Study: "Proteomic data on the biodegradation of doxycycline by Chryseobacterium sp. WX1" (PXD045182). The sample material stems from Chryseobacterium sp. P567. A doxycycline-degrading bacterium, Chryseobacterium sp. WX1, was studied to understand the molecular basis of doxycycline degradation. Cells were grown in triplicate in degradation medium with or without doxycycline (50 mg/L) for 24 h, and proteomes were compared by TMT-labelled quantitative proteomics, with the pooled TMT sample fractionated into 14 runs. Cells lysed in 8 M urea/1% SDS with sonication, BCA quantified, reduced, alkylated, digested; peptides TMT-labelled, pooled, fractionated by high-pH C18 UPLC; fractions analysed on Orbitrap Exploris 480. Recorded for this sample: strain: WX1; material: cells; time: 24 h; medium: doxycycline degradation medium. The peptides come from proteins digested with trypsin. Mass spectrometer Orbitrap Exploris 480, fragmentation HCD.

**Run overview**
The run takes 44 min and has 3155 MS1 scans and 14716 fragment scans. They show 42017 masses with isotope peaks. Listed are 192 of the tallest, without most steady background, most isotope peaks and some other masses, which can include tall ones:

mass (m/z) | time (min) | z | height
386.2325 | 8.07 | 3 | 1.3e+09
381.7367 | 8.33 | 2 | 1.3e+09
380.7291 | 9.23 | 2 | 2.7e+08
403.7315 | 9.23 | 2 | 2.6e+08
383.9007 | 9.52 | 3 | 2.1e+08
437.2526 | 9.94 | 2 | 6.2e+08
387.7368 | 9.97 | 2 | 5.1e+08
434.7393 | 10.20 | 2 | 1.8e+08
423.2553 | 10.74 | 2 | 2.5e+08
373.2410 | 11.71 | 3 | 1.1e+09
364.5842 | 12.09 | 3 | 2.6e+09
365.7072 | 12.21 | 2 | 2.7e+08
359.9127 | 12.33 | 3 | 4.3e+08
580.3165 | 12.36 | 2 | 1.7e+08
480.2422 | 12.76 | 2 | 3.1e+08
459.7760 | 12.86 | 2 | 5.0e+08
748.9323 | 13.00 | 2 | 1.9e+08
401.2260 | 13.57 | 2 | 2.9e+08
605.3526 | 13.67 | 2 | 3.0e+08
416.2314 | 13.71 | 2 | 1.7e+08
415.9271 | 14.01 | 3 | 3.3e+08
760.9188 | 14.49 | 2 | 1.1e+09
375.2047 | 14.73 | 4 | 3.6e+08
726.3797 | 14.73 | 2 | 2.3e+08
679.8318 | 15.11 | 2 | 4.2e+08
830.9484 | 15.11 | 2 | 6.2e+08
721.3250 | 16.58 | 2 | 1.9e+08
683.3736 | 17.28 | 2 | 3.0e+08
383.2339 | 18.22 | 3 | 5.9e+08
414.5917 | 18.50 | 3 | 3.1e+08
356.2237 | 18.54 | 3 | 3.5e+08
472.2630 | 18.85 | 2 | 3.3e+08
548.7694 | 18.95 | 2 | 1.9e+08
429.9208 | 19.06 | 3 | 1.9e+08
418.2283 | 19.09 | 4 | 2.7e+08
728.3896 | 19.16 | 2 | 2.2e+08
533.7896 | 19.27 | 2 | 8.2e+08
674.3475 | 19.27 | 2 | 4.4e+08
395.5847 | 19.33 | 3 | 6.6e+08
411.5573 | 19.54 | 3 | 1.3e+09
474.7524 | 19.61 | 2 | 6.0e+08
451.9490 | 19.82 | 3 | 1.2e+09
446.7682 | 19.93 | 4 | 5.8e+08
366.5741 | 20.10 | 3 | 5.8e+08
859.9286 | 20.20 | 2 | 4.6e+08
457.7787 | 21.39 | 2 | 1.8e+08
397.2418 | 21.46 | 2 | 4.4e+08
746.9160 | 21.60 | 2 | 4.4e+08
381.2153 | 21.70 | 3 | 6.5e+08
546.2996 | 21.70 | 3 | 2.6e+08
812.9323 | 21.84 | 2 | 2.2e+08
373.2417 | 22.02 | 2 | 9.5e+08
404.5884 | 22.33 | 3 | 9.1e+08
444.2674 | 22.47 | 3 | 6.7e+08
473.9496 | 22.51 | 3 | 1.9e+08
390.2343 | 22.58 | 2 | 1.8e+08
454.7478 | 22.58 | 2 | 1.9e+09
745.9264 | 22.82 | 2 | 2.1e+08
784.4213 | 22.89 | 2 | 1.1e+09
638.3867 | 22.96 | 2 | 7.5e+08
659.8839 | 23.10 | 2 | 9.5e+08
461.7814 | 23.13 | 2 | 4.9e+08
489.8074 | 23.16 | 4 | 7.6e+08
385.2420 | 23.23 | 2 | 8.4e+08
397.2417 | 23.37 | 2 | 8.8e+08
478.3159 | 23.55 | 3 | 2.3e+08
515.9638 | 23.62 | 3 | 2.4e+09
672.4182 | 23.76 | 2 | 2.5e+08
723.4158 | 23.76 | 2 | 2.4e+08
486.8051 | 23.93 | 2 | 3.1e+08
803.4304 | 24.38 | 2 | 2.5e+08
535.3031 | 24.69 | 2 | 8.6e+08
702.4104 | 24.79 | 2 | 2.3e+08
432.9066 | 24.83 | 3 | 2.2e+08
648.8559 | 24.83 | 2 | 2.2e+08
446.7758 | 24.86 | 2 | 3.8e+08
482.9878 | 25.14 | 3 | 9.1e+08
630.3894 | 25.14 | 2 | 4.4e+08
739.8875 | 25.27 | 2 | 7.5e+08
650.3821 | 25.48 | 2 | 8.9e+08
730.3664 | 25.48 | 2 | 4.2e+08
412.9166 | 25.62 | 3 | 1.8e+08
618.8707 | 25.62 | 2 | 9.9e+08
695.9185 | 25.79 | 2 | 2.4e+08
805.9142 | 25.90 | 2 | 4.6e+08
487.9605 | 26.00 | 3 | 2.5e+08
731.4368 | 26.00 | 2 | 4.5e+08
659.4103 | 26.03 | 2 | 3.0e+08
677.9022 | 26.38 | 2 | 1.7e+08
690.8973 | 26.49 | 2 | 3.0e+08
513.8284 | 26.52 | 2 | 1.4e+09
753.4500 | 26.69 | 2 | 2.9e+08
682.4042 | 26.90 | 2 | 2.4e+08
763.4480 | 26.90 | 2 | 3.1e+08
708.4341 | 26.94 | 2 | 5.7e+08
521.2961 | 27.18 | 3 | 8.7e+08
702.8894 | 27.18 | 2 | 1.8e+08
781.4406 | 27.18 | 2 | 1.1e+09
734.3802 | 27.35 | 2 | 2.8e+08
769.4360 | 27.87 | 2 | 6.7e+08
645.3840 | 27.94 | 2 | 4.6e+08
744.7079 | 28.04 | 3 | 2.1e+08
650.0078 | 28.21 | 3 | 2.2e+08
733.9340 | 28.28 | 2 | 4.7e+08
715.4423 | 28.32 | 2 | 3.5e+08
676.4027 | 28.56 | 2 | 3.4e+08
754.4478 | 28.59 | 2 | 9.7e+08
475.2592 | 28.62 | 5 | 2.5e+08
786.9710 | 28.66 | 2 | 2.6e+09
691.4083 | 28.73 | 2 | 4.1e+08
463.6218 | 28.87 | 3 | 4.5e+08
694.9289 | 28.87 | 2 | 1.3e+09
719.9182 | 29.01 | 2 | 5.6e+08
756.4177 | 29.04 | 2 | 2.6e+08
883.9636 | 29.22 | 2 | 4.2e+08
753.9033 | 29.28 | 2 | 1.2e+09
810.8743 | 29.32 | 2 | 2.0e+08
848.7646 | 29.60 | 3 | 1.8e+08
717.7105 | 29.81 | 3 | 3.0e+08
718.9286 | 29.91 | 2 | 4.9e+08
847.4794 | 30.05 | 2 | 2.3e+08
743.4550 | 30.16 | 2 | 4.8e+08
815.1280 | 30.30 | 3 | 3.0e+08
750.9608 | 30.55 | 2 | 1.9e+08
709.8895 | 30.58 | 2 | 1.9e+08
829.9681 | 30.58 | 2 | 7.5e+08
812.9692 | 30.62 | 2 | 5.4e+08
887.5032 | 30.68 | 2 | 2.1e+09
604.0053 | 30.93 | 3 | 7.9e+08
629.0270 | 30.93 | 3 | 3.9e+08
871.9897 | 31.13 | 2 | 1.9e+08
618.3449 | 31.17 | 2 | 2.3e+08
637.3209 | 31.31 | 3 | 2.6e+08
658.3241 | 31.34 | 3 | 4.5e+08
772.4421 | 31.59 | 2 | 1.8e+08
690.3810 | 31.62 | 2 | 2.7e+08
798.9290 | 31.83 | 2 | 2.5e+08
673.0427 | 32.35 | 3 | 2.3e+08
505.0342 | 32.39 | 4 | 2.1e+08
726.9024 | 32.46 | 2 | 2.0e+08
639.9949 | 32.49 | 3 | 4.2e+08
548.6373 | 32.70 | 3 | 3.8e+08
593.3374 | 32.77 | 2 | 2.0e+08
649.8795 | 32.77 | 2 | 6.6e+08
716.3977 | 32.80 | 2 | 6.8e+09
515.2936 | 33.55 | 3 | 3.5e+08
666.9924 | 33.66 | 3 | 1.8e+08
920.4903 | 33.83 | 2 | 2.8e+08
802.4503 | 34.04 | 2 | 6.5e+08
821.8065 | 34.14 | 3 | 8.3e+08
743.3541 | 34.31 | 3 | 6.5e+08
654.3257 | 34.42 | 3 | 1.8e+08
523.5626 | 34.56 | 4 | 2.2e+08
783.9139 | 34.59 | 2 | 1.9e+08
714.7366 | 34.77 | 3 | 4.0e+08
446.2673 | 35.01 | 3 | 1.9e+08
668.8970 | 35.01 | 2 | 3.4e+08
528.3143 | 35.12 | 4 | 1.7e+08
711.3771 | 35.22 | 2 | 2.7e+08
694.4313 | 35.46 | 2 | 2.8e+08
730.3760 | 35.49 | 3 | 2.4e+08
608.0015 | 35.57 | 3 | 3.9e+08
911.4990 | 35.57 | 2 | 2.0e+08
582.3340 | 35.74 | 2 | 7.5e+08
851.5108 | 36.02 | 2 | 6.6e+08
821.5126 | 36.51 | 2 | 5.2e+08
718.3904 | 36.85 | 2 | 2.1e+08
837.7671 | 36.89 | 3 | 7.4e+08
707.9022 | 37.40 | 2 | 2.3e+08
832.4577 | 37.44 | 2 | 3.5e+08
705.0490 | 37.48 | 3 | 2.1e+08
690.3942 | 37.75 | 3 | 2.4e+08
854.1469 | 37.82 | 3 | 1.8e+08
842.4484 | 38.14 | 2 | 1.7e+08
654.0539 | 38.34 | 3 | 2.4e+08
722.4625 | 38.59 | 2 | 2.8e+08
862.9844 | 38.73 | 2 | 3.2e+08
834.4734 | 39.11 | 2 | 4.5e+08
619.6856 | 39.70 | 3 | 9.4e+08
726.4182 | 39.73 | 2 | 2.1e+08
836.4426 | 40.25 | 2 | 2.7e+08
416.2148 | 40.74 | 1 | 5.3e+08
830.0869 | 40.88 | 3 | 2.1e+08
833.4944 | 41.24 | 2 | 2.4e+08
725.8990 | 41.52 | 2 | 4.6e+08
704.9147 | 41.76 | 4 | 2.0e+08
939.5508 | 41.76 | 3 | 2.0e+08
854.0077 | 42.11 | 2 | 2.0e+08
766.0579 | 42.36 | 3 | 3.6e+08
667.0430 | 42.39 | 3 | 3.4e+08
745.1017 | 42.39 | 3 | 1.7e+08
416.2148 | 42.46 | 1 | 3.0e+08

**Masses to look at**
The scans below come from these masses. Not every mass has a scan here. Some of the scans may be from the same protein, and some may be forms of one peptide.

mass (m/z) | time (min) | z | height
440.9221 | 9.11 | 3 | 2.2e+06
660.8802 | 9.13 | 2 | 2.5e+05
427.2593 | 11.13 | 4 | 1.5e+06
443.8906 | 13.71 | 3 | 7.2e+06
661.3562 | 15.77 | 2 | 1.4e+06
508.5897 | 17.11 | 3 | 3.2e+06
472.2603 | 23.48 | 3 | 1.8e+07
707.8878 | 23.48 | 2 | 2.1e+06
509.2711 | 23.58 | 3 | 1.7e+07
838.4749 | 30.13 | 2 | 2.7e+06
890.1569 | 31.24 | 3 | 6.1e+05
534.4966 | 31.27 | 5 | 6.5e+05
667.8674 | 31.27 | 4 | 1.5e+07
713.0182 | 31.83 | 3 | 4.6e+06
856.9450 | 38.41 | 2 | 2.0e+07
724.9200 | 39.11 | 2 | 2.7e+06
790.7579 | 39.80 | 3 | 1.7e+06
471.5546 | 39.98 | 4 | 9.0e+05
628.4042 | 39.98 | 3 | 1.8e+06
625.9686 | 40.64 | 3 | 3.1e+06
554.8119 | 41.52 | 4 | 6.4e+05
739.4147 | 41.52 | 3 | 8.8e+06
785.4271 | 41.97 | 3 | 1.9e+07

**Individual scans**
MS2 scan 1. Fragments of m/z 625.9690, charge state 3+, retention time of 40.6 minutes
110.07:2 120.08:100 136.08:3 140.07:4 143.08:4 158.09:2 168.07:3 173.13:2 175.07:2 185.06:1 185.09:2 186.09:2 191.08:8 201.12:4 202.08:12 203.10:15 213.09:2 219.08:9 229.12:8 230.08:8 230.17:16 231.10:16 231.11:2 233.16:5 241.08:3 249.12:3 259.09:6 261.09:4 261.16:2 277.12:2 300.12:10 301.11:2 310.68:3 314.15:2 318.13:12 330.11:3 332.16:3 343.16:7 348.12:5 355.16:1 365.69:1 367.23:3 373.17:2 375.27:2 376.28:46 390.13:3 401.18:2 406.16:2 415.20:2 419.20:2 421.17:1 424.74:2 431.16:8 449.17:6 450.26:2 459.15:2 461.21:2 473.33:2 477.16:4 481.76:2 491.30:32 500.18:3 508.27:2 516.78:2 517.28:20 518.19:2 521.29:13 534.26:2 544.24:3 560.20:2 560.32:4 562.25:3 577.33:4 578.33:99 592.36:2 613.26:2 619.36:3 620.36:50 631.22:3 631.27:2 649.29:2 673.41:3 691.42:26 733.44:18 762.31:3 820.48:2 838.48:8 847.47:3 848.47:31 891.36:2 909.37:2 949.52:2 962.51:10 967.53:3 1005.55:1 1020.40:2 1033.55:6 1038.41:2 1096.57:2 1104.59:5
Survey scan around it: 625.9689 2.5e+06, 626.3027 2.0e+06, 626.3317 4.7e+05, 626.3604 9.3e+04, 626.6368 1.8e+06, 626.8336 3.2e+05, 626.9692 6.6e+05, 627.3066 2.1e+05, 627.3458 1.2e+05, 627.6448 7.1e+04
Interpreted peaks: 376.28 y1 +K[TMT6plex] | 491.30 y2 +D | 578.33 y3 +S | 691.42 y4 +L | 838.48 y5 +F | 967.53 y6 +E | 1096.57 y7 +E | 231.10 b2 +TE | 318.13 b3 +S | 449.17 b4 +M | 562.25 b5 +I | 649.29 b6 +S | 909.37 b8 +ME | 1038.41 b9 +E | 560.32 y3-18 | 673.41 y4-18 | 820.48 y5-18 | 949.52 y6-18 | 213.09 b2-18 | 300.12 b3-18 | 431.16 b4-18 | 544.24 b5-18 | 631.27 b6-18 | 762.31 b7-18 | 891.36 b8-18 | 1020.40 b9-18 | 203.10 a2 | 421.17 a4 | 534.26 a5 | 173.13 internal IS-28 | 191.08 internal SM-28 | 201.12 internal IS | 219.08 internal SM | 233.16 internal FL-28 | 241.08 internal EE-18 | 249.12 internal EF-28 | 259.09 internal EE | 261.09 internal ME | 261.16 internal FL | 277.12 internal EF | 314.15 internal SMI-18 | 330.11 internal ESM-18 | 332.16 internal SMI | 348.12 internal ESM | 390.13 internal MEE | 406.16 internal EEF | 419.20 internal SMIS | 461.21 internal ESMI | 477.16 internal SMEE | 120.08 immonium F | 230.17 intact tag
Best match: TESMISMEEFLSDK[TMT6plex] - 99%
Source protein: AsnC family transcriptional regulator (EU348_15220, A0A411DQ01, Chryseobacterium indologenes)

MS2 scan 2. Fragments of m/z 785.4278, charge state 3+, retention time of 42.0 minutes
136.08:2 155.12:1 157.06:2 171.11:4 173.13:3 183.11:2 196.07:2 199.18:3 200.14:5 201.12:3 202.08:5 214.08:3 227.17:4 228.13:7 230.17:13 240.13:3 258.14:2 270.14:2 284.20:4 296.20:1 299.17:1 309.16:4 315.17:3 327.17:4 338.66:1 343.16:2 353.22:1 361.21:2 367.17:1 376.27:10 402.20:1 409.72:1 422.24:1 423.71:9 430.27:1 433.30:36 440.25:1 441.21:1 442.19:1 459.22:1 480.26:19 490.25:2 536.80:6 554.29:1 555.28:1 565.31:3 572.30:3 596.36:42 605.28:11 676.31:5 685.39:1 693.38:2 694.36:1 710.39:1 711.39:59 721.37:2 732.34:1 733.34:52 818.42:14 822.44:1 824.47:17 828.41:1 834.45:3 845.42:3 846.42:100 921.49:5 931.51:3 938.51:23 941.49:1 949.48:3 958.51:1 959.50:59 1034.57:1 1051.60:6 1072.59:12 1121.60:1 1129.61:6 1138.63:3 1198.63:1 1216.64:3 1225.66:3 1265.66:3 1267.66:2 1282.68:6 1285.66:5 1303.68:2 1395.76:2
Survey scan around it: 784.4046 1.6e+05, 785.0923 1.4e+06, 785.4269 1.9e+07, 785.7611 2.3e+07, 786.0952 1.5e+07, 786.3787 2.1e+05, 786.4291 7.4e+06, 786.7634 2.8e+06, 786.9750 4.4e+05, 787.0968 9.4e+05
Interpreted peaks: 376.27 y1 +K[TMT6plex] | 433.30 y2 +G | 596.36 y3 +Y | 711.39 y4 +D | 824.47 y5 +I | 938.51 y6 +N | 1051.60 y7 +L | 1138.63 y8 +S | 1225.66 y9 +S | 1282.68 y10 +G | 1395.76 y11 +L | 361.21 b1 +[TMT6plex]-M | 490.25 b2 +E | 605.28 b3 +D | 676.31 b4 +A | 733.34 b5 +G | 846.42 b6 +I | 959.50 b7 +I | 1072.59 b8 +L | 1129.61 b9 +G | 1216.64 b10 +S | 1303.68 b11 +S | 693.38 y4-18 | 694.36 y4-17 | 921.49 y6-17 | 1034.57 y7-17 | 1121.60 y8-17 | 1265.66 y10-17 | 828.41 b6-18 | 941.49 b7-18 | 1198.63 b10-18 | 1285.66 b11-18 | 818.42 a6 | 931.51 a7 | 171.11 internal GI | 173.13 internal SL-28 | 183.11 internal SL-18 | 199.18 internal II-28 | 200.14 internal LN-28 | 201.12 internal SL | 227.17 internal II | 228.13 internal LN | 240.13 internal LGS-18 | 258.14 internal LGS | 284.20 internal GII | 315.17 internal SLN | 343.16 internal NID | 402.20 internal SSLN | 136.08 immonium Y | 230.17 intact tag
Best match: [TMT6plex]-MEDAGIILGSSLNIDYGK[TMT6plex] - 99%
Source protein: AsnC family transcriptional regulator (EU348_15220, A0A411DQ01, Chryseobacterium indologenes)

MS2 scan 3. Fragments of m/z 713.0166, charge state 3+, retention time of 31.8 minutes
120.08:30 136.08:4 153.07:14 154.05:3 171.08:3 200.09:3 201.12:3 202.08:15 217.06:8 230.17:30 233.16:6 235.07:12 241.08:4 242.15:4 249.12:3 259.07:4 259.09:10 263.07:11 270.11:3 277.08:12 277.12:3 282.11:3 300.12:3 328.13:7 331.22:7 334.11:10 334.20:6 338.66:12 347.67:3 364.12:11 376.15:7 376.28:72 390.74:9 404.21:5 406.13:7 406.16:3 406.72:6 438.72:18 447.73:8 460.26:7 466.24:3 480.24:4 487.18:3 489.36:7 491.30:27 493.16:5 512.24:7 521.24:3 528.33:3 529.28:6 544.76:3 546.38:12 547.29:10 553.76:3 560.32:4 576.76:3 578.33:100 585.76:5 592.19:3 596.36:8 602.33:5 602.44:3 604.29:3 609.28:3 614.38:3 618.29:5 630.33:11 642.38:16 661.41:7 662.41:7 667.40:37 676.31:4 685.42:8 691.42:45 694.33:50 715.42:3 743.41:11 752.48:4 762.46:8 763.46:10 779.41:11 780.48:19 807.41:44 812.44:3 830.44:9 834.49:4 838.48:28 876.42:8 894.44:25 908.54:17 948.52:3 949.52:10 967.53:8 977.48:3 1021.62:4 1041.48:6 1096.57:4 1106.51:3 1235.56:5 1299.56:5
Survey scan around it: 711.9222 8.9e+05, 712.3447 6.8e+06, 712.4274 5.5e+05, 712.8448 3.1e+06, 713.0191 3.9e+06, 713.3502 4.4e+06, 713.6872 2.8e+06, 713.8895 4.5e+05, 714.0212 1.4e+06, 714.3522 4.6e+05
Against scan 1, this peptide measures about 261.14 Da heavier. The peaks in common include scan 1's y1, y2, y3, y4, y5, y6 and y7. Shifted by that mass: that scan's b9 to 1299.56.
Interpreted peaks: 376.28 y1 +K[TMT6plex] | 491.30 y2 +D | 578.33 y3 +S | 691.42 y4 +L | 838.48 y5 +F | 967.53 y6 +E | 1096.57 y7 +E | 331.22 b1 +[TMT6plex]-T | 460.26 b2 +E | 547.29 b3 +S | 694.33 b4 +M[Oxidation] | 807.41 b5 +I | 894.44 b6 +S | 1041.48 b7 +M[Oxidation] | 1299.56 b9 +EE | 560.32 y3-18 | 949.52 y6-18 | 529.28 b3-18 | 630.33 b4-64 | 676.31 b4-18 | 743.41 b5-64 | 830.44 b6-64 | 876.42 b6-18 | 977.48 b7-64 | 1106.51 b8-64 | 1235.56 b9-64 | 779.41 a5 | 201.12 internal IS | 217.06 internal SM[Oxidation]-18 | 235.07 internal SM[Oxidation] | 241.08 internal EE-18 | 249.12 internal EF-28 | 259.07 internal M[Oxidation]E-18 | 259.09 internal EE | 277.08 internal M[Oxidation]E | 277.12 internal EF | 364.12 internal ESM[Oxidation] | 406.13 internal M[Oxidation]EE | 406.16 internal EEF | 493.16 internal SM[Oxidation]EE | 120.08 immonium F | 230.17 intact tag
Best match: [TMT6plex]-TESM[Oxidation]ISM[Oxidation]EEFLSDK[TMT6plex] - 99%
Source protein: AsnC family transcriptional regulator (EU348_15220, A0A411DQ01, Chryseobacterium indologenes)

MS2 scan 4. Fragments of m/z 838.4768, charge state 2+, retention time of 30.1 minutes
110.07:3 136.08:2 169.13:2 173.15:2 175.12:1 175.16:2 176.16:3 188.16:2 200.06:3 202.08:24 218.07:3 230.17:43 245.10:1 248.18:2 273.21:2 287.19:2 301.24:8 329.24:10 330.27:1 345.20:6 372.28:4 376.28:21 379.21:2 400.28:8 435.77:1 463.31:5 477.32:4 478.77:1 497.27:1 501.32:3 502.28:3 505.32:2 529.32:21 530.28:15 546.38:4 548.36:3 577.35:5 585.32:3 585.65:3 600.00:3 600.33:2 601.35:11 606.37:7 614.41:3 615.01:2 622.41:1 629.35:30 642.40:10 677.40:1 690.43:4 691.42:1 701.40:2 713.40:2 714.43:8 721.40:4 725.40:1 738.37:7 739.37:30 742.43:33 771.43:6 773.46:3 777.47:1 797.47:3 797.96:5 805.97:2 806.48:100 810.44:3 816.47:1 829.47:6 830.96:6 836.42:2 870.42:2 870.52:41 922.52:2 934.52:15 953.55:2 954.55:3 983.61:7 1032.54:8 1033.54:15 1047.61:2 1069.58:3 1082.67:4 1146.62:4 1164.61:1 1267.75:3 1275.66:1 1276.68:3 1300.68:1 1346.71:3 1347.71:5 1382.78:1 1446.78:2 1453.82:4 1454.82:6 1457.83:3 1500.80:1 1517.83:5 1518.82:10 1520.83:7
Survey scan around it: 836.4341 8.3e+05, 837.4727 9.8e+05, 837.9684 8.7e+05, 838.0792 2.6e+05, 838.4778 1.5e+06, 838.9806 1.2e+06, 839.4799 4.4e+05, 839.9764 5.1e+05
Interpreted peaks: 376.28 y1 +K[TMT6plex] | 463.31 y2 +S | 577.35 y3 +N | 690.43 y4 +L | 934.52 y6 +PM[Oxidation] | 1047.61 y7 +I | 345.20 b1 +[TMT6plex]-D | 530.28 b3 +GQ | 629.35 b4 +V | 742.43 b5 +I | 1300.68 b10 | 870.52 y6-64 | 983.61 y7-64 | 1082.67 y8-64 | 1267.75 y10-64 | 725.40 b5-17 | 922.52 b7-64 | 502.28 a3 | 601.35 a4 | 714.43 a5 | 806.48 prec-64^2+ | 829.47 prec-18^2+ | 230.17 intact tag
Best match: [TMT6plex]-DGQVIPM[Oxidation]LNSK[TMT6plex] - 99%
Source protein: RNA polymerase sigma-54 factor (rpoN, A0A411DJT4, Chryseobacterium indologenes)

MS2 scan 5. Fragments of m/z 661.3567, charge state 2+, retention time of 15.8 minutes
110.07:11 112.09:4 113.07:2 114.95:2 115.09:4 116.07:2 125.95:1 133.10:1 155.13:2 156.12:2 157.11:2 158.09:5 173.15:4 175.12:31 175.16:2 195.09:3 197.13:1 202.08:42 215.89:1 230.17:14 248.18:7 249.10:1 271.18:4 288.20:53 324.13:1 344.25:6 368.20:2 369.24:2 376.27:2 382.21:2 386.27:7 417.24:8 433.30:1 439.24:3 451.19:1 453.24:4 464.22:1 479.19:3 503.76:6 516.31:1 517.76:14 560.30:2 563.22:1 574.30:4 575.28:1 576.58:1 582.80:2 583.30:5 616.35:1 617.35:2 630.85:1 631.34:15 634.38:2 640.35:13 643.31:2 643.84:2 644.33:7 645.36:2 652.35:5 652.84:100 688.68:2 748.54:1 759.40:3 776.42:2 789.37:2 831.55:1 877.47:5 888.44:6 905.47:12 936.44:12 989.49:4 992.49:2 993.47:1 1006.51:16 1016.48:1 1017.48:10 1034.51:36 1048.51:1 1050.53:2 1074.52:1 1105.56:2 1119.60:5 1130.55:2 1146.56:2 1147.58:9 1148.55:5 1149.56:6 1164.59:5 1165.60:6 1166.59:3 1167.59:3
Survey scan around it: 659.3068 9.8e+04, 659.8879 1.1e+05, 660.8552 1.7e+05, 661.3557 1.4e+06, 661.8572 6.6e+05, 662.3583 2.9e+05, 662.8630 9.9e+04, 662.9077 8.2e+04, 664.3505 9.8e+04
Interpreted peaks: 175.12 y1 +R | 288.20 y2 +I | 417.24 y3 +E | 789.37 y6 +ENE | 936.44 y7 +F | 386.27 b1 +[TMT6plex]-R | 776.42 b4 +FEN | 905.47 b5 +E | 453.24 b5^2+ | 1034.51 b6 +E | 517.76 b6^2+ | 574.30 b7^2+ +I | 157.11 y1-18 | 158.09 y1-17 | 271.18 y2-17 | 516.31 b2-17 | 645.36 b3-17 | 759.40 b4-17 | 888.44 b5-17 | 1017.48 b6-17 | 634.38 a3 | 877.47 a5 | 1006.51 a6 | 652.35 prec-18^2+ | 652.84 prec-17^2+ | 112.09 immonium R-17 | 230.17 intact tag
Best match: [TMT6plex]-RFENEEIR - 80%
Source protein: DEAD/DEAH box helicase (EU348_09465, A0A411DM06, Chryseobacterium indologenes), if the peptide is right

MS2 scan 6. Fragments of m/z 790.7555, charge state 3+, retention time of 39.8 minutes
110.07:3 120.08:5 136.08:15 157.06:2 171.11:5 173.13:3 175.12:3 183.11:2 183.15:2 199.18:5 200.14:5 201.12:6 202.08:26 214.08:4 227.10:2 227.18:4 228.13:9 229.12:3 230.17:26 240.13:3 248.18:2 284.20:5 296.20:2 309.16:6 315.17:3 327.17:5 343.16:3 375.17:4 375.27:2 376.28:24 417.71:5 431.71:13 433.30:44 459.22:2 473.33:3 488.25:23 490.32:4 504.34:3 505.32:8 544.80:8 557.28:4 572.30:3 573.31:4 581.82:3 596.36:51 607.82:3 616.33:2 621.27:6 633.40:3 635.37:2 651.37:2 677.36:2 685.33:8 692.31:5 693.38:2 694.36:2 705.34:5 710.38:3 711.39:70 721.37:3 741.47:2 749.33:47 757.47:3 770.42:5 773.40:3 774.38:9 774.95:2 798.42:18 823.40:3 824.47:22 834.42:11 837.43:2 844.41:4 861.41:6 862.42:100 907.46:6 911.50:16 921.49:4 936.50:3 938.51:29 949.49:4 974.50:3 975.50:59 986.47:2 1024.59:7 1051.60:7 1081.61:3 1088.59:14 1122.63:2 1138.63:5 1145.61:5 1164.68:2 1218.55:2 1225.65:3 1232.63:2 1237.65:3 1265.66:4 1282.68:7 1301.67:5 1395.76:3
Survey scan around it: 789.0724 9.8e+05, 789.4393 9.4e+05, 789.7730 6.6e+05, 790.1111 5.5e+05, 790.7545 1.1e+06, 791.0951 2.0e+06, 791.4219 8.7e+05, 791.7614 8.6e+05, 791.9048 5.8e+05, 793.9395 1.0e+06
Relative to scan 2, the neutral mass is about 15.98 Da heavier. The peaks in common include scan 2's y4, y5, y6, y7, y8, y9, y10 and y11. Shifted by that mass: scan 2's b3 to 621.27, b4 to 692.31, b5 to 749.33, b6 to 862.42, b7 to 975.50.
Interpreted peaks: 376.28 y1 +K[TMT6plex] | 433.30 y2 +G | 596.36 y3 +Y | 711.39 y4 +D | 824.47 y5 +I | 938.51 y6 +N | 1051.60 y7 +L | 1138.63 y8 +S | 1225.65 y9 +S | 1282.68 y10 +G | 1395.76 y11 +L | 621.27 b3 +[TMT6plex]-M[Oxidation]ED | 692.31 b4 +A | 749.33 b5 +G | 862.42 b6 +I | 975.50 b7 +I | 1088.59 b8 +L | 1145.61 b9 +G | 1232.63 b10 +S | 693.38 y4-18 | 694.36 y4-17 | 921.49 y6-17 | 1265.66 y10-17 | 557.28 b3-64 | 685.33 b5-64 | 798.42 b6-64 | 844.41 b6-18 | 911.50 b7-64 | 1024.59 b8-64 | 1081.61 b9-64 | 1301.67 b11-18 | 834.42 a6 | 171.11 internal GI | 173.13 internal SL-28 | 183.11 internal SL-18 | 199.18 internal II-28 | 200.14 internal LN-28 | 201.12 internal SL | 227.18 internal II | 228.13 internal LN | 229.12 internal ID | 284.20 internal GII | 315.17 internal SLN | 343.16 internal NID | 136.08 immonium Y | 230.17 intact tag
Best match: [TMT6plex]-M[Oxidation]EDAGIILGSSLNIDYGK[TMT6plex] - 99%
Source protein: AsnC family transcriptional regulator (EU348_15220, A0A411DQ01, Chryseobacterium indologenes)

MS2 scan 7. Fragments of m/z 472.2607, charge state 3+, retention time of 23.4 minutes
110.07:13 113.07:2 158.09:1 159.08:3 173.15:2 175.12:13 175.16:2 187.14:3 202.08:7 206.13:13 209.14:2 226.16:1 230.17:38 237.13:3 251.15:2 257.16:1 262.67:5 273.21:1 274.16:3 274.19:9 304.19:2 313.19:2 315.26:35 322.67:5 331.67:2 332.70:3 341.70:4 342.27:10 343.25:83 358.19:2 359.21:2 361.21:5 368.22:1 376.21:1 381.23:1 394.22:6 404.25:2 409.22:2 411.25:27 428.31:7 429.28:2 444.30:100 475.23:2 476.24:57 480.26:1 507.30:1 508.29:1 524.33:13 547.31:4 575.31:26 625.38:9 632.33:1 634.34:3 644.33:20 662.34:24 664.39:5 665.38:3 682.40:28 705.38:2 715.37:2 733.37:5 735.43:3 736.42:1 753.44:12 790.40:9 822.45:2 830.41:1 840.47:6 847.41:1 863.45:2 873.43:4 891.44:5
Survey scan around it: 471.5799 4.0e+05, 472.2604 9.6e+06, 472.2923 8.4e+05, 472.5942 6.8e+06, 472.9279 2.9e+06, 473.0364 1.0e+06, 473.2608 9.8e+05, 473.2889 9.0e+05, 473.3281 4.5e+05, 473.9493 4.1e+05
Interpreted peaks: 175.12 y1 +R | 274.19 y2 +V | 411.25 y3 +H | 206.13 y3^2+ | 524.33 y4 +I | 262.67 y4^2+ | 625.38 y5 +T | 313.19 y5^2+ | 682.40 y6 +G | 341.70 y6^2+ | 753.44 y7 +A | 840.47 y8 +S | 361.21 b1 +[TMT6plex]-M | 476.24 b2 +D | 575.31 b3 +V | 662.34 b4 +S | 733.37 b5 +A | 790.40 b6 +G | 891.44 b7 +T | 158.09 y1-17 | 257.16 y2-17 | 394.22 y3-17 | 507.30 y4-17 | 304.19 y5-18^2+ | 664.39 y6-18 | 665.38 y6-17 | 332.70 y6-18^2+ | 735.43 y7-18 | 368.22 y7-18^2+ | 822.45 y8-18 | 644.33 b4-18 | 715.37 b5-18 | 873.43 b7-18 | 547.31 a3 | 634.34 a4 | 705.38 a5 | 863.45 a7 | 159.08 internal SA | 209.14 internal HV-28 | 237.13 internal HV | 251.15 internal IH | 409.22 internal GTIH | 110.07 immonium H | 230.17 intact tag
Best match: [TMT6plex]-MDVSAGTIHVR - 99%
Source protein: AsnC family transcriptional regulator (EU348_15220, A0A411DQ01, Chryseobacterium indologenes)

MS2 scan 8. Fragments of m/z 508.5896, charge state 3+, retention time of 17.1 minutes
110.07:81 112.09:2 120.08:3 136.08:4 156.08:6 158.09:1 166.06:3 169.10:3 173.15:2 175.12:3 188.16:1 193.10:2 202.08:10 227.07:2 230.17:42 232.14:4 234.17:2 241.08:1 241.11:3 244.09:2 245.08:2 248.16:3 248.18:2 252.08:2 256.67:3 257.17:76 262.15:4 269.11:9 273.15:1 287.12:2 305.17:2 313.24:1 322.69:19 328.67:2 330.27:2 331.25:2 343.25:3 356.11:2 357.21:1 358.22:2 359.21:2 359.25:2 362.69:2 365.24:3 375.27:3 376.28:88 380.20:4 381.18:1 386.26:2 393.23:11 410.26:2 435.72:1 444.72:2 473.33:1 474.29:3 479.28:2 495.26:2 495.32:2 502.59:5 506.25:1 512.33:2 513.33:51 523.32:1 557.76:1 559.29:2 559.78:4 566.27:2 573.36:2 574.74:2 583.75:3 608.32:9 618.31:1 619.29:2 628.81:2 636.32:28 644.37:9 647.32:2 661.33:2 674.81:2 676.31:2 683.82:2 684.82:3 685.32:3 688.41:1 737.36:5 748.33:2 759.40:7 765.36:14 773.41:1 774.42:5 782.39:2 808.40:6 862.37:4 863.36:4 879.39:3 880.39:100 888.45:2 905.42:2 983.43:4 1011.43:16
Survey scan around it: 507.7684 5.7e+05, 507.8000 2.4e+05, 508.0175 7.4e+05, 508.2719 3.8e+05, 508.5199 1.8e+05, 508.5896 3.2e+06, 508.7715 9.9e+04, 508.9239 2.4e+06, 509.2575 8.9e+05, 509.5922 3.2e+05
Interpreted peaks: 376.28 y1 +K[TMT6plex] | 513.33 y2 +H | 257.17 y2^2+ | 644.37 y3 +M | 322.69 y3^2+ | 759.40 y4 +D | 380.20 y4^2+ | 888.45 y5 +E | 444.72 y5^2+ | 566.27 y7^2+ +NE | 393.23 b1 +[TMT6plex]-Y | 636.32 b3 +NE | 765.36 b4 +E | 880.39 b5 +D | 1011.43 b6 +M | 574.74 b7^2+ +H | 359.25 y1-17 | 495.32 y2-18 | 435.72 y5-18^2+ | 557.76 y7-17^2+ | 618.31 b3-18 | 619.29 b3-17 | 748.33 b4-17 | 862.37 b5-18 | 863.36 b5-17 | 365.24 a1 | 479.28 a2 | 608.32 a3 | 737.36 a4 | 983.43 a6 | 502.59 prec-18^3+ | 227.07 internal ED-18 | 241.11 internal MH-28 | 244.09 internal NE | 245.08 internal ED | 269.11 internal MH | 110.07 immonium H | 136.08 immonium Y | 230.17 intact tag
Best match: [TMT6plex]-YNEEDMHK[TMT6plex] - 99%
Source protein: beta-lactamase (bla-A, A0A411DMH2, Chryseobacterium indologenes)

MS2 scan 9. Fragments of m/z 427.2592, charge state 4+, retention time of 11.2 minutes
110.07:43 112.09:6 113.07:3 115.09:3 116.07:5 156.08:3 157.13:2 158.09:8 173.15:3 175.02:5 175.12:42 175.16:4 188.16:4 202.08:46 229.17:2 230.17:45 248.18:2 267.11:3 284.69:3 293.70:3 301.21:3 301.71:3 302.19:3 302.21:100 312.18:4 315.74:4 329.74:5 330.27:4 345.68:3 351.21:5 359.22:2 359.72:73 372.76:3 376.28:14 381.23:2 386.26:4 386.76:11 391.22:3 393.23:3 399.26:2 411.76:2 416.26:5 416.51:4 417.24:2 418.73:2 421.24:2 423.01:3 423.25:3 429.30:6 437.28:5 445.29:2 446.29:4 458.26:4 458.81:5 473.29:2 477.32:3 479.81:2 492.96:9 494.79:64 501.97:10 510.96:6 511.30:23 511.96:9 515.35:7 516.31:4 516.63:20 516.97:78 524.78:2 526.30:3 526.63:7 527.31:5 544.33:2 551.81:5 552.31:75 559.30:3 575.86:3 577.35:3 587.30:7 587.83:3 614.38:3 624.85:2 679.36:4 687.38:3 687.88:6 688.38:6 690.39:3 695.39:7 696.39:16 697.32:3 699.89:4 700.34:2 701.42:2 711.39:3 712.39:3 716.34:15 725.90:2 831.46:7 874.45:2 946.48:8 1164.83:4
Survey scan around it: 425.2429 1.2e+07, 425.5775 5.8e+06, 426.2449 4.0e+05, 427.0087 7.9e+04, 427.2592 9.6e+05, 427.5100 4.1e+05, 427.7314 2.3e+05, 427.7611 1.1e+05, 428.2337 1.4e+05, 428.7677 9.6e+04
Interpreted peaks: 175.12 y1 +R | 302.21 y3^2+ +AK[TMT6plex] | 359.72 y4^2+ +D | 417.24 y5^2+ +D | 312.18 y6^3+ +T | 524.78 y7^2+ +N | 301.21 b1 +[TMT6plex]-A | 329.74 b2^2+ +K[TMT6plex] | 386.76 b3^2+ +N | 437.28 b4^2+ +T | 494.79 b5^2+ +D | 552.31 b6^2+ +D | 587.83 b7^2+ +A | 511.30 b8^3+ +K[TMT6plex] | 158.09 y1-17 | 515.35 y2-17 | 293.70 y3-17^2+ | 701.42 y4-17 | 351.21 y4-17^2+ | 423.01 prec-17^4+ | 429.30 internal AK[TMT6plex] | 544.33 internal DAK[TMT6plex] | 688.38 internal K[TMT6plex]NTD | 112.09 immonium R-17 | 230.17 intact tag | 423.25 prec-17^4+ M+1
Best match: [TMT6plex]-AK[TMT6plex]NTDDAK[TMT6plex]R - 99%
Source protein: AsnC family transcriptional regulator (EU348_15220, A0A411DQ01, Chryseobacterium indologenes)

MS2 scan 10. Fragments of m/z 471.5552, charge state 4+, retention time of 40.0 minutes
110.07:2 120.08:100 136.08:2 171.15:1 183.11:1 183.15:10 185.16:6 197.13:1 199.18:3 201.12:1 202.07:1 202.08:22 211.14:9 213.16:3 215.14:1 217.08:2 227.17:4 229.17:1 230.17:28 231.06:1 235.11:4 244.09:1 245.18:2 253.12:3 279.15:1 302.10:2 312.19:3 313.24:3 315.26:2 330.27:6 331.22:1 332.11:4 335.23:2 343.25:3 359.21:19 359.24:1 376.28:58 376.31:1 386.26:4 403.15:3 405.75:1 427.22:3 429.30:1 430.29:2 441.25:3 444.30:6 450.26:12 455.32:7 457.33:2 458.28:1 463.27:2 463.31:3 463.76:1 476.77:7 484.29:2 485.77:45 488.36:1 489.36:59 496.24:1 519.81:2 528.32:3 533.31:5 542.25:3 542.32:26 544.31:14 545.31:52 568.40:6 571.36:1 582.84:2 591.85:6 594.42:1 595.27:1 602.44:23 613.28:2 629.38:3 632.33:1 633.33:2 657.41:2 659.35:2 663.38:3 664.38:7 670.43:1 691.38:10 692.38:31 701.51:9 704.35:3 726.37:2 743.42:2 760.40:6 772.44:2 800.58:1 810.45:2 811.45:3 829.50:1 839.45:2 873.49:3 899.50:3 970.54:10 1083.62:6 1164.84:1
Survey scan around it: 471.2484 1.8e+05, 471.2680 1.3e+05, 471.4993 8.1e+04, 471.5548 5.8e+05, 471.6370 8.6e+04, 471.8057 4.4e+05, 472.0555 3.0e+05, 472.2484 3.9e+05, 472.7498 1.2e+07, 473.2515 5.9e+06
Interpreted peaks: 376.28 y1 +K[TMT6plex] | 489.36 y2 +L | 245.18 y2^2+ | 602.44 y3 +I | 701.51 y4 +V | 800.58 y5 +V | 457.33 y6^2+ +L | 455.32 b2 +K[TMT6plex]P | 568.40 b3 +L | 335.23 b4^2+ +T | 899.50 b6 +DD | 450.26 b6^2+ | 970.54 b7 +A | 485.77 b7^2+ | 1083.62 b8 +L | 542.32 b8^2+ | 591.85 b9^2+ +V | 441.25 b6-18^2+ | 476.77 b7-18^2+ | 533.31 b8-18^2+ | 582.84 b9-18^2+ | 330.27 a1 | 183.15 internal PL-28 | 185.16 internal LV-28 | 197.13 internal LT-18 | 199.18 internal IL-28 | 211.14 internal PL | 213.16 internal LV | 215.14 internal LT | 217.08 internal TD | 227.17 internal IL | 231.06 internal DD | 302.10 internal DDA | 312.19 internal PLT | 332.11 internal TDD | 403.15 internal TDDA | 427.22 internal PLTD | 542.25 internal PLTDD | 613.28 internal PLTDDA | 230.17 intact tag
Best match: K[TMT6plex]PLTDDALVVILK[TMT6plex] - 95%
Source protein: RNA polymerase sigma-54 factor (rpoN, A0A411DJT4, Chryseobacterium indologenes)

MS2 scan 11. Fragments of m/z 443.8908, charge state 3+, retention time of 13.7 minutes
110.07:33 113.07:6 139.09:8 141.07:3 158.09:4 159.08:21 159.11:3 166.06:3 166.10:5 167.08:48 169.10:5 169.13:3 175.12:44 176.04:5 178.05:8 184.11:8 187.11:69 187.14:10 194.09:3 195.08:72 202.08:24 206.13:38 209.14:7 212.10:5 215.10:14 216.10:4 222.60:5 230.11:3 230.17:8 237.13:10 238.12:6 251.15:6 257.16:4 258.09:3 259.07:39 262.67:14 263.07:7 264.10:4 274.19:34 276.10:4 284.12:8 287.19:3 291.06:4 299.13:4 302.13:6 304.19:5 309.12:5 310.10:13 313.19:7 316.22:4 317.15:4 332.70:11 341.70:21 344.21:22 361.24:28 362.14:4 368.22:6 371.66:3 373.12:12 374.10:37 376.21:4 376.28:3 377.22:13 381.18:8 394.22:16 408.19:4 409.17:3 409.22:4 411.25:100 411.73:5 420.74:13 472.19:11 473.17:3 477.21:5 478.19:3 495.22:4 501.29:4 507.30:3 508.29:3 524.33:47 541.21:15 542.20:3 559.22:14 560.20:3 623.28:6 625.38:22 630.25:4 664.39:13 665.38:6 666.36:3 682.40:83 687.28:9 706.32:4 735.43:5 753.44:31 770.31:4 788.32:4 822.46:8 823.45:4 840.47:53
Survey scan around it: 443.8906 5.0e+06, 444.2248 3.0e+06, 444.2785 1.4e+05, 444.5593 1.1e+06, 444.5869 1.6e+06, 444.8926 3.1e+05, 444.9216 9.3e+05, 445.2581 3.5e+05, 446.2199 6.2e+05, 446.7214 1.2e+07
Relative to scan 7, this peptide measures about 85.11 Da lighter. Shared peaks include scan 7's y4, y4^2+, y5, y5^2+, y6, y6^2+, y7 and y8. Moved by the same mass: that scan's b1 to 276.10 (b2 here).
Interpreted peaks: 175.12 y1 +R | 274.19 y2 +V | 411.25 y3 +H | 206.13 y3^2+ | 524.33 y4 +I | 262.67 y4^2+ | 625.38 y5 +T | 313.19 y5^2+ | 682.40 y6 +G | 341.70 y6^2+ | 753.44 y7 +A | 377.22 y7^2+ | 840.47 y8 +S | 420.74 y8^2+ | 276.10 b2 +QM[Oxidation] | 158.09 y1-17 | 257.16 y2-17 | 394.22 y3-17 | 507.30 y4-17 | 304.19 y5-18^2+ | 664.39 y6-18 | 665.38 y6-17 | 332.70 y6-18^2+ | 735.43 y7-18 | 368.22 y7-18^2+ | 822.46 y8-18 | 823.45 y8-17 | 411.73 y8-18^2+ | 212.10 b2-64 | 258.09 b2-18 | 259.07 b2-17 | 373.12 b3-18 | 374.10 b3-17 | 472.19 b4-18 | 473.17 b4-17 | 559.22 b5-18 | 560.20 b5-17 | 630.25 b6-18 | 687.28 b7-18 | 788.32 b8-18 | 141.07 internal SA-18 | 159.08 internal SA | 159.11 internal VS-28 | 169.10 internal VS-18 | 187.11 internal VS | 209.14 internal HV-28 | 215.10 internal DV | 216.10 internal SAG | 230.11 internal AGT | 237.13 internal HV | 251.15 internal IH | 263.07 internal M[Oxidation]D | 284.12 internal DVS-18 | 302.13 internal DVS | 317.15 internal SAGT | 362.14 internal M[Oxidation]DV | 409.22 internal GTIH | 110.07 immonium H
Best match: QM[Oxidation]DVSAGTIHVR - 99%
Source protein: AsnC family transcriptional regulator (EU348_15220, A0A411DQ01, Chryseobacterium indologenes)

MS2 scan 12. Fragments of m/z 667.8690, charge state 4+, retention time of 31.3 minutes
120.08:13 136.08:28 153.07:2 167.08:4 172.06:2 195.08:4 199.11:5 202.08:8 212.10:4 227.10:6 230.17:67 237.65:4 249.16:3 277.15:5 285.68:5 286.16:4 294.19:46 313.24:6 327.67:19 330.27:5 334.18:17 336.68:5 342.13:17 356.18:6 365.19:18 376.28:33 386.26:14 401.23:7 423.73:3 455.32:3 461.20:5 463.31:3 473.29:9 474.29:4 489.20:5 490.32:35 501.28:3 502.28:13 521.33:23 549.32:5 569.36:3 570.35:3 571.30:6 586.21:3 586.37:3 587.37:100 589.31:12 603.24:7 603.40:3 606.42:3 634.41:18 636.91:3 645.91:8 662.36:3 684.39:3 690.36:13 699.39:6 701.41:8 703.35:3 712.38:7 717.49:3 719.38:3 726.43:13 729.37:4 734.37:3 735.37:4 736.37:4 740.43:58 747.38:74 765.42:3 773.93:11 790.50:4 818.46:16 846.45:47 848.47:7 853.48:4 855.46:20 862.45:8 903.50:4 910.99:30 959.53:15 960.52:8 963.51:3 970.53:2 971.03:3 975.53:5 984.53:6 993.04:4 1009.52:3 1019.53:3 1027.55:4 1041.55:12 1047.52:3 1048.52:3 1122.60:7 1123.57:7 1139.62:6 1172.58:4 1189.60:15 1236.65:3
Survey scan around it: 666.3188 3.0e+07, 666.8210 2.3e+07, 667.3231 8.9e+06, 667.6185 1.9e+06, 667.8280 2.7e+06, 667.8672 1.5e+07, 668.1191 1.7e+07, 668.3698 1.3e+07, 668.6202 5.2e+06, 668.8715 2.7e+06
Interpreted peaks: 376.28 y1 +K[TMT6plex] | 490.32 y2 +N | 587.37 y3 +P | 294.19 y3^2+ | 701.41 y4 +N | 963.51 y6 +DF | 1189.60 y8 +PE | 773.93 y9^2+ +K[TMT6plex] | 855.46 y10^2+ +Y | 401.23 b2 +[TMT6plex]-GN | 502.28 b3 +T | 589.31 b4 +S | 690.36 b5 +T | 747.38 b6 +G | 846.45 b7 +V | 959.53 b8 +L | 1122.60 b9 +Y | 740.43 b10^2+ +K[TMT6plex] | 853.48 b12^2+ +PE | 910.99 b13^2+ +D | 984.53 b14^2+ +F | 1041.55 b15^2+ +N | 473.29 y2-17 | 569.36 y3-18 | 570.35 y3-17 | 285.68 y3-17^2+ | 684.39 y4-17 | 1172.58 y8-17 | 765.42 y9-17^2+ | 903.50 y11-17^2+ | 571.30 b4-18 | 729.37 b6-18 | 474.29 a3 | 662.36 a5 | 719.38 a6 | 818.46 a7 | 199.11 internal PE-28 | 212.10 internal NP | 227.10 internal PE | 342.13 internal PED | 455.32 internal K[TMT6plex]P | 489.20 internal PEDF | 521.33 internal YK[TMT6plex] | 603.24 internal PEDFN | 634.41 internal LYK[TMT6plex] | 699.39 internal K[TMT6plex]PED | 120.08 immonium F | 136.08 immonium Y | 230.17 intact tag
Best match: [TMT6plex]-GNTSTGVLYK[TMT6plex]PEDFNPNK[TMT6plex] - 99%
Source protein: S9 family peptidase (EG352_11715, A0AAD1DVF7, Chryseobacterium indologenes)

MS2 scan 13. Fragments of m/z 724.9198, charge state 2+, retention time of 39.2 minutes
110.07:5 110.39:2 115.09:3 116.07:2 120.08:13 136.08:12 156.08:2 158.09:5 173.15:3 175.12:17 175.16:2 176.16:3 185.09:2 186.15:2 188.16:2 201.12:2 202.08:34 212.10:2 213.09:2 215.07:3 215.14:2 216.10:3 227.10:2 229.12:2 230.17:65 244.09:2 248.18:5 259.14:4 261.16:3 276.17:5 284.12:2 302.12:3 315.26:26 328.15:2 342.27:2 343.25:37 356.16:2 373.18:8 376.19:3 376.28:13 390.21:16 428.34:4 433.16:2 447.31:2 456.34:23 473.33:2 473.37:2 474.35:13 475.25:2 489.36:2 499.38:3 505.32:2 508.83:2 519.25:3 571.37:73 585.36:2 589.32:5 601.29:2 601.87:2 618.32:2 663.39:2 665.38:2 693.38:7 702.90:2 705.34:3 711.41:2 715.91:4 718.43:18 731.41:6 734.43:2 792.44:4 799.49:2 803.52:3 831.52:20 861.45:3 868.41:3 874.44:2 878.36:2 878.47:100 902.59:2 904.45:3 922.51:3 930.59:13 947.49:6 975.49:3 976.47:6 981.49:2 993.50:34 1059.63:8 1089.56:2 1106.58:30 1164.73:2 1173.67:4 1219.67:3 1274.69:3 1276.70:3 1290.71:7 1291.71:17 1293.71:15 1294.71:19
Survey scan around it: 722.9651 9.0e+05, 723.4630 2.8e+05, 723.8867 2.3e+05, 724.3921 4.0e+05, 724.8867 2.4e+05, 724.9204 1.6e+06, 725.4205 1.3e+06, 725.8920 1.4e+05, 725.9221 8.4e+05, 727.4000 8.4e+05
Interpreted peaks: 175.12 y1 +R | 276.17 y2 +T | 390.21 y3 +N | 519.25 y4 +E | 618.32 y5 +V | 731.41 y6 +L | 878.47 y7 +F | 993.50 y8 +D | 1106.58 y9 +L | 343.25 b1 +[TMT6plex]-I | 456.34 b2 +L | 571.37 b3 +D | 718.43 b4 +F | 831.52 b5 +L | 930.59 b6 +V | 1059.63 b7 +E | 1173.67 b8 +N | 158.09 y1-17 | 259.14 y2-17 | 373.18 y3-17 | 601.29 y5-17 | 861.45 y7-17 | 975.49 y8-18 | 976.47 y8-17 | 1089.56 y9-17 | 315.26 a1 | 428.34 a2 | 803.52 a5 | 902.59 a6 | 715.91 prec-18^2+ | 201.12 internal LD-28 | 216.10 internal NT | 229.12 internal LD | 244.09 internal EN | 261.16 internal FL | 376.19 internal LDF | 475.25 internal DFLV | 120.08 immonium F | 230.17 intact tag
Best match: [TMT6plex]-ILDFLVENTR - 99%
Source protein: AsnC family transcriptional regulator (EU348_15220, A0A411DQ01, Chryseobacterium indologenes)

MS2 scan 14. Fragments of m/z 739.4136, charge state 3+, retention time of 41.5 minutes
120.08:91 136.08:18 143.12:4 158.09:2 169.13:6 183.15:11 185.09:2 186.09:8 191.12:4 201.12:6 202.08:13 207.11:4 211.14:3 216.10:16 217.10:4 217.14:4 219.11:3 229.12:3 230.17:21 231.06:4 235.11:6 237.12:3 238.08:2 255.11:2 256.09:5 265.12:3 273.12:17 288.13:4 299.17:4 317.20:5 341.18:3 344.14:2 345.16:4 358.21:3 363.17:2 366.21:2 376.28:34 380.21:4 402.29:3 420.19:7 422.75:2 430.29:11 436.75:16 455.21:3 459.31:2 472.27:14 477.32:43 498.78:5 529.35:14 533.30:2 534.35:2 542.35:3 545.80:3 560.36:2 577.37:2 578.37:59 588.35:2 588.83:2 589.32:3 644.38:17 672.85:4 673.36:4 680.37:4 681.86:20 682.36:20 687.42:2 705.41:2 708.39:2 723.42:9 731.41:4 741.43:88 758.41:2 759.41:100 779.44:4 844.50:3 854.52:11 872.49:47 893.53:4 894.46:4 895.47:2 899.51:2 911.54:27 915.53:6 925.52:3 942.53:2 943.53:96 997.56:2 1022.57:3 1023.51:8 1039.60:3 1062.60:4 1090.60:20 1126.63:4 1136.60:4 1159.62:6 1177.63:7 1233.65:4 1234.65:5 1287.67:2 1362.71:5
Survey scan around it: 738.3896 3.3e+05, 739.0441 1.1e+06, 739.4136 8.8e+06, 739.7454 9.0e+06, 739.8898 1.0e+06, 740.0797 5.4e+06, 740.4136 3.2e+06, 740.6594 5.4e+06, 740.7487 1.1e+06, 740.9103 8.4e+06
Interpreted peaks: 376.28 y1 +K[TMT6plex] | 477.32 y2 +T | 578.37 y3 +T | 741.43 y4 +Y | 854.52 y5 +I | 911.54 y6 +G | 1039.60 y7 +Q | 1126.63 y8 +S | 317.20 b1 +[TMT6plex]-S | 430.29 b2 +I | 529.35 b3 +V | 644.38 b4 +D | 759.41 b5 +D | 872.49 b6 +L | 943.53 b7 +A | 1090.60 b8 +F | 1177.63 b9 +S | 1362.71 b11 +QG | 459.31 y2-18 | 560.36 y3-18 | 723.42 y4-18 | 893.53 y6-18 | 1022.57 y7-17 | 925.52 b7-18 | 1159.62 b9-18 | 1287.67 b10-18 | 402.29 a2 | 731.41 a5 | 844.50 a6 | 915.53 a7 | 1062.60 a8 | 158.09 internal QG-28 | 186.09 internal QG | 191.12 internal AF-28 | 201.12 internal DL-28 | 207.11 internal FS-28 | 216.10 internal SQ | 217.10 internal FS-18 | 219.11 internal AF | 229.12 internal DL | 231.06 internal DD | 235.11 internal FS | 237.12 internal YT-28 | 255.11 internal SQG-18 | 265.12 internal YT | 273.12 internal SQG | 299.17 internal QGI | 344.14 internal DDL | 345.16 internal FSQ-18 | 363.17 internal FSQ | 420.19 internal FSQG | 120.08 immonium F | 136.08 immonium Y | 230.17 intact tag
Best match: [TMT6plex]-SIVDDLAFSQGIYTTK[TMT6plex] - 99%
Source protein: RNA polymerase sigma-54 factor (rpoN, A0A411DJT4, Chryseobacterium indologenes)

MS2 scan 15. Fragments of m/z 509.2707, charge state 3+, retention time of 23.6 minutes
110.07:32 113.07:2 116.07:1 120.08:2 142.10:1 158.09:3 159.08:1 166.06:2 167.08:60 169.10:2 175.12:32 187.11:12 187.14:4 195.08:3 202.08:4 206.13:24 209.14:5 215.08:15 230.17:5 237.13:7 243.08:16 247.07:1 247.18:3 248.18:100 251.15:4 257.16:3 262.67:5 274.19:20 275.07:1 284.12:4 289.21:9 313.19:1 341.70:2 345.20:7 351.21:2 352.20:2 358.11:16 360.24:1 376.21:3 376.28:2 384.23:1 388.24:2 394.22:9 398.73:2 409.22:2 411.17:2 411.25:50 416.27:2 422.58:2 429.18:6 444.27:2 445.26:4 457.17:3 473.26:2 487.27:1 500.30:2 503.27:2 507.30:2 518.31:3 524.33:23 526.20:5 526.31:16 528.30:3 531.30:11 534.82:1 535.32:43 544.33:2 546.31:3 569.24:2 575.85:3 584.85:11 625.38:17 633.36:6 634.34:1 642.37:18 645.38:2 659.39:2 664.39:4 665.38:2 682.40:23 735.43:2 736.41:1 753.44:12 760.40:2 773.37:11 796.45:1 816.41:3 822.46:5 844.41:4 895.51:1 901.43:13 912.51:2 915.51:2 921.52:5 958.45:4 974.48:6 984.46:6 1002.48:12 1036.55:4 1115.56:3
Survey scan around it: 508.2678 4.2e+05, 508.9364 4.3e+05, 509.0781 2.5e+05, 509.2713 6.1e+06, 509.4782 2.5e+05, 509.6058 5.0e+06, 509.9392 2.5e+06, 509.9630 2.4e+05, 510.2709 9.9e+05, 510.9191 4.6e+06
Compared with scan 7, the neutral mass is about 111.03 Da heavier. The peaks in common include scan 7's y3^2+, y4, y4^2+, y5, y5^2+, y6, y6^2+ and y7. Moved by the same mass: that scan's b4 to 773.37 (b5 here), b5 to 844.41 (b6 here), b6 to 901.43 (b7 here), b7 to 1002.48 (b8 here).
Interpreted peaks: 175.12 y1 +R | 274.19 y2 +V | 411.25 y3 +H | 206.13 y3^2+ | 524.33 y4 +I | 262.67 y4^2+ | 625.38 y5 +T | 313.19 y5^2+ | 682.40 y6 +G | 341.70 y6^2+ | 753.44 y7 +A | 773.37 b5 | 844.41 b6 +A | 901.43 b7 +G | 1002.48 b8 +T | 1115.56 b9 +I | 158.09 y1-17 | 257.16 y2-17 | 394.22 y3-17 | 507.30 y4-17 | 664.39 y6-18 | 665.38 y6-17 | 735.43 y7-18 | 736.41 y7-17 | 822.46 y8-18 | 921.52 y9-18 | 1036.55 y10-18 | 984.46 b8-18 | 816.41 a6 | 974.48 a8 | 503.27 prec-18^3+ | 159.08 internal SA | 169.10 internal VS-18 | 187.11 internal VS | 209.14 internal HV-28 | 237.13 internal HV | 247.07 internal MD | 251.15 internal IH | 352.20 internal TIH | 409.22 internal GTIH | 110.07 immonium H | 230.17 intact tag
Best match: [TMT6plex]-Q[Ammonia-loss]MDVSAGTIHVR - 70%
Source protein: AsnC family transcriptional regulator (EU348_15220, A0A411DQ01, Chryseobacterium indologenes), if the peptide is right

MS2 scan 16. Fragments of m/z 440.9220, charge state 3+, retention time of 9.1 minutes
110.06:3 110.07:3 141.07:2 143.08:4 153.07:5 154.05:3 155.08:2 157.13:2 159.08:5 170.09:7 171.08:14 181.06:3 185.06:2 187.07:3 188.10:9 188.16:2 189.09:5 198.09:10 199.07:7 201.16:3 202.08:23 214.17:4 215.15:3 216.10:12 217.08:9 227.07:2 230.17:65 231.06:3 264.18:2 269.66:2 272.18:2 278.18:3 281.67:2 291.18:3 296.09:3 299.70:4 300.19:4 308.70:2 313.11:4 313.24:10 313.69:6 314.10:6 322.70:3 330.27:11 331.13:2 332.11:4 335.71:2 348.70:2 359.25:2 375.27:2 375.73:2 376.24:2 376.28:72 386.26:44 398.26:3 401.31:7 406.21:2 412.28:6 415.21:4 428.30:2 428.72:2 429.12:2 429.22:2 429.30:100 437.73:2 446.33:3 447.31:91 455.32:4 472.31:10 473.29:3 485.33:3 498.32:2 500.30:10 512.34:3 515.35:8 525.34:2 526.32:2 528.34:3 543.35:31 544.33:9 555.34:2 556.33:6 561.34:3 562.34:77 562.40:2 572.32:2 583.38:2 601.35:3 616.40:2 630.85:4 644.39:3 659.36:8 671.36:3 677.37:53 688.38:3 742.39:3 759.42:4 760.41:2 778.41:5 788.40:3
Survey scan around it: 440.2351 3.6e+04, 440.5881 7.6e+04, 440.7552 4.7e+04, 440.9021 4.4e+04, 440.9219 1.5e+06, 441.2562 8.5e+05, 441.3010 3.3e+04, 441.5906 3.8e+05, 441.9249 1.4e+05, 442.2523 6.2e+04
Interpreted peaks: 376.28 y1 +K[TMT6plex] | 447.31 y2 +A | 562.34 y3 +D | 677.37 y4 +D | 778.41 y5 +T | 429.30 b2 +AK[TMT6plex] | 215.15 b2^2+ | 543.35 b3 +N | 272.18 b3^2+ | 644.39 b4 +T | 322.70 b4^2+ | 759.42 b5 +D | 437.73 b6^2+ +D | 359.25 y1-17 | 544.33 y3-18 | 659.36 y4-18 | 760.41 y5-18 | 412.28 b2-17 | 525.34 b3-18 | 526.32 b3-17 | 313.69 b4-18^2+ | 742.39 b5-17 | 428.72 b6-18^2+ | 401.31 a2 | 515.35 a3 | 616.40 a4 | 159.08 internal DA-28 | 187.07 internal DA | 188.10 internal NT-28 | 189.09 internal TD-28 | 198.09 internal NT-18 | 199.07 internal TD-18 | 216.10 internal NT | 217.08 internal TD | 231.06 internal DD | 313.11 internal NTD-18 | 314.10 internal TDD-18 | 331.13 internal NTD | 332.11 internal TDD | 472.31 internal K[TMT6plex]N | 688.38 internal K[TMT6plex]NTD | 230.17 intact tag
Best match: AK[TMT6plex]NTDDAK[TMT6plex] - 99%
Source protein: AsnC family transcriptional regulator (EU348_15220, A0A411DQ01, Chryseobacterium indologenes)

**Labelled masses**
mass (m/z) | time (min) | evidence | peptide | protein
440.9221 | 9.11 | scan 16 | AK[TMT6plex]NTDDAK[TMT6plex] | AsnC family transcriptional regulator (A0A411DQ01)
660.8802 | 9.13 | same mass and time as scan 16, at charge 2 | AK[TMT6plex]NTDDAK[TMT6plex] | AsnC family transcriptional regulator (A0A411DQ01)
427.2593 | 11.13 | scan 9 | [TMT6plex]-AK[TMT6plex]NTDDAK[TMT6plex]R | AsnC family transcriptional regulator (A0A411DQ01)
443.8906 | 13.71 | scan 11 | QM[Oxidation]DVSAGTIHVR | AsnC family transcriptional regulator (A0A411DQ01)
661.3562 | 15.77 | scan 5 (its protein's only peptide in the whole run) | [TMT6plex]-RFENEEIR (uncertain) | DEAD/DEAH box helicase (A0A411DM06), if the peptide is right (rests on one peptide)
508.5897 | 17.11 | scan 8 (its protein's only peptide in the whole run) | [TMT6plex]-YNEEDMHK[TMT6plex] | bla-A (rests on one peptide)
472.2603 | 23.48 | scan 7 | [TMT6plex]-MDVSAGTIHVR | AsnC family transcriptional regulator (A0A411DQ01)
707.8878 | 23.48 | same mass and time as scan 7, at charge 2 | [TMT6plex]-MDVSAGTIHVR | AsnC family transcriptional regulator (A0A411DQ01)
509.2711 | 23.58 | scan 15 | [TMT6plex]-Q[Ammonia-loss]MDVSAGTIHVR (uncertain) | AsnC family transcriptional regulator (A0A411DQ01), if the peptide is right
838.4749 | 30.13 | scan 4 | [TMT6plex]-DGQVIPM[Oxidation]LNSK[TMT6plex] | rpoN
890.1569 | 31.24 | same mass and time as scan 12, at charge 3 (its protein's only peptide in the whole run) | [TMT6plex]-GNTSTGVLYK[TMT6plex]PEDFNPNK[TMT6plex] | S9 family peptidase (A0AAD1DVF7) (rests on one peptide)
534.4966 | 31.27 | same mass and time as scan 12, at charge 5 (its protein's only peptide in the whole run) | [TMT6plex]-GNTSTGVLYK[TMT6plex]PEDFNPNK[TMT6plex] | S9 family peptidase (A0AAD1DVF7) (rests on one peptide)
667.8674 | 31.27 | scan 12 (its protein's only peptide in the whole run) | [TMT6plex]-GNTSTGVLYK[TMT6plex]PEDFNPNK[TMT6plex] | S9 family peptidase (A0AAD1DVF7) (rests on one peptide)
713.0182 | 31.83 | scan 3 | [TMT6plex]-TESM[Oxidation]ISM[Oxidation]EEFLSDK[TMT6plex] | AsnC family transcriptional regulator (A0A411DQ01)
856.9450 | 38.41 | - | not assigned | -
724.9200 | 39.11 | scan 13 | [TMT6plex]-ILDFLVENTR | AsnC family transcriptional regulator (A0A411DQ01)
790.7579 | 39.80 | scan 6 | [TMT6plex]-M[Oxidation]EDAGIILGSSLNIDYGK[TMT6plex] | AsnC family transcriptional regulator (A0A411DQ01)
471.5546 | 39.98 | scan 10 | K[TMT6plex]PLTDDALVVILK[TMT6plex] | rpoN
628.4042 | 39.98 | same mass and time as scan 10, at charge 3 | K[TMT6plex]PLTDDALVVILK[TMT6plex] | rpoN
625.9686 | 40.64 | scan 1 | TESMISMEEFLSDK[TMT6plex] | AsnC family transcriptional regulator (A0A411DQ01)
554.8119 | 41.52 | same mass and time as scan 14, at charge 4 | [TMT6plex]-SIVDDLAFSQGIYTTK[TMT6plex] | rpoN
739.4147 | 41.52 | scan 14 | [TMT6plex]-SIVDDLAFSQGIYTTK[TMT6plex] | rpoN
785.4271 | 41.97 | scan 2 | [TMT6plex]-MEDAGIILGSSLNIDYGK[TMT6plex] | AsnC family transcriptional regulator (A0A411DQ01)

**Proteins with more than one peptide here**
- Scans 1, 2, 3, 6, 7, 9, 11, 13 and 16: 7 peptides of AsnC family transcriptional regulator (EU348_15220, A0A411DQ01, Chryseobacterium indologenes). These scans cover residues 12-21, 30-41, 45-62, 112-120 and 134-147 of its 156 residues. Scan 15 may belong here too.
- Scans 4, 10 and 14: 3 peptides of RNA polymerase sigma-54 factor (rpoN, A0A411DJT4, Chryseobacterium indologenes). These scans cover residues 156-171, 285-295 and 446-458 of its 487 residues.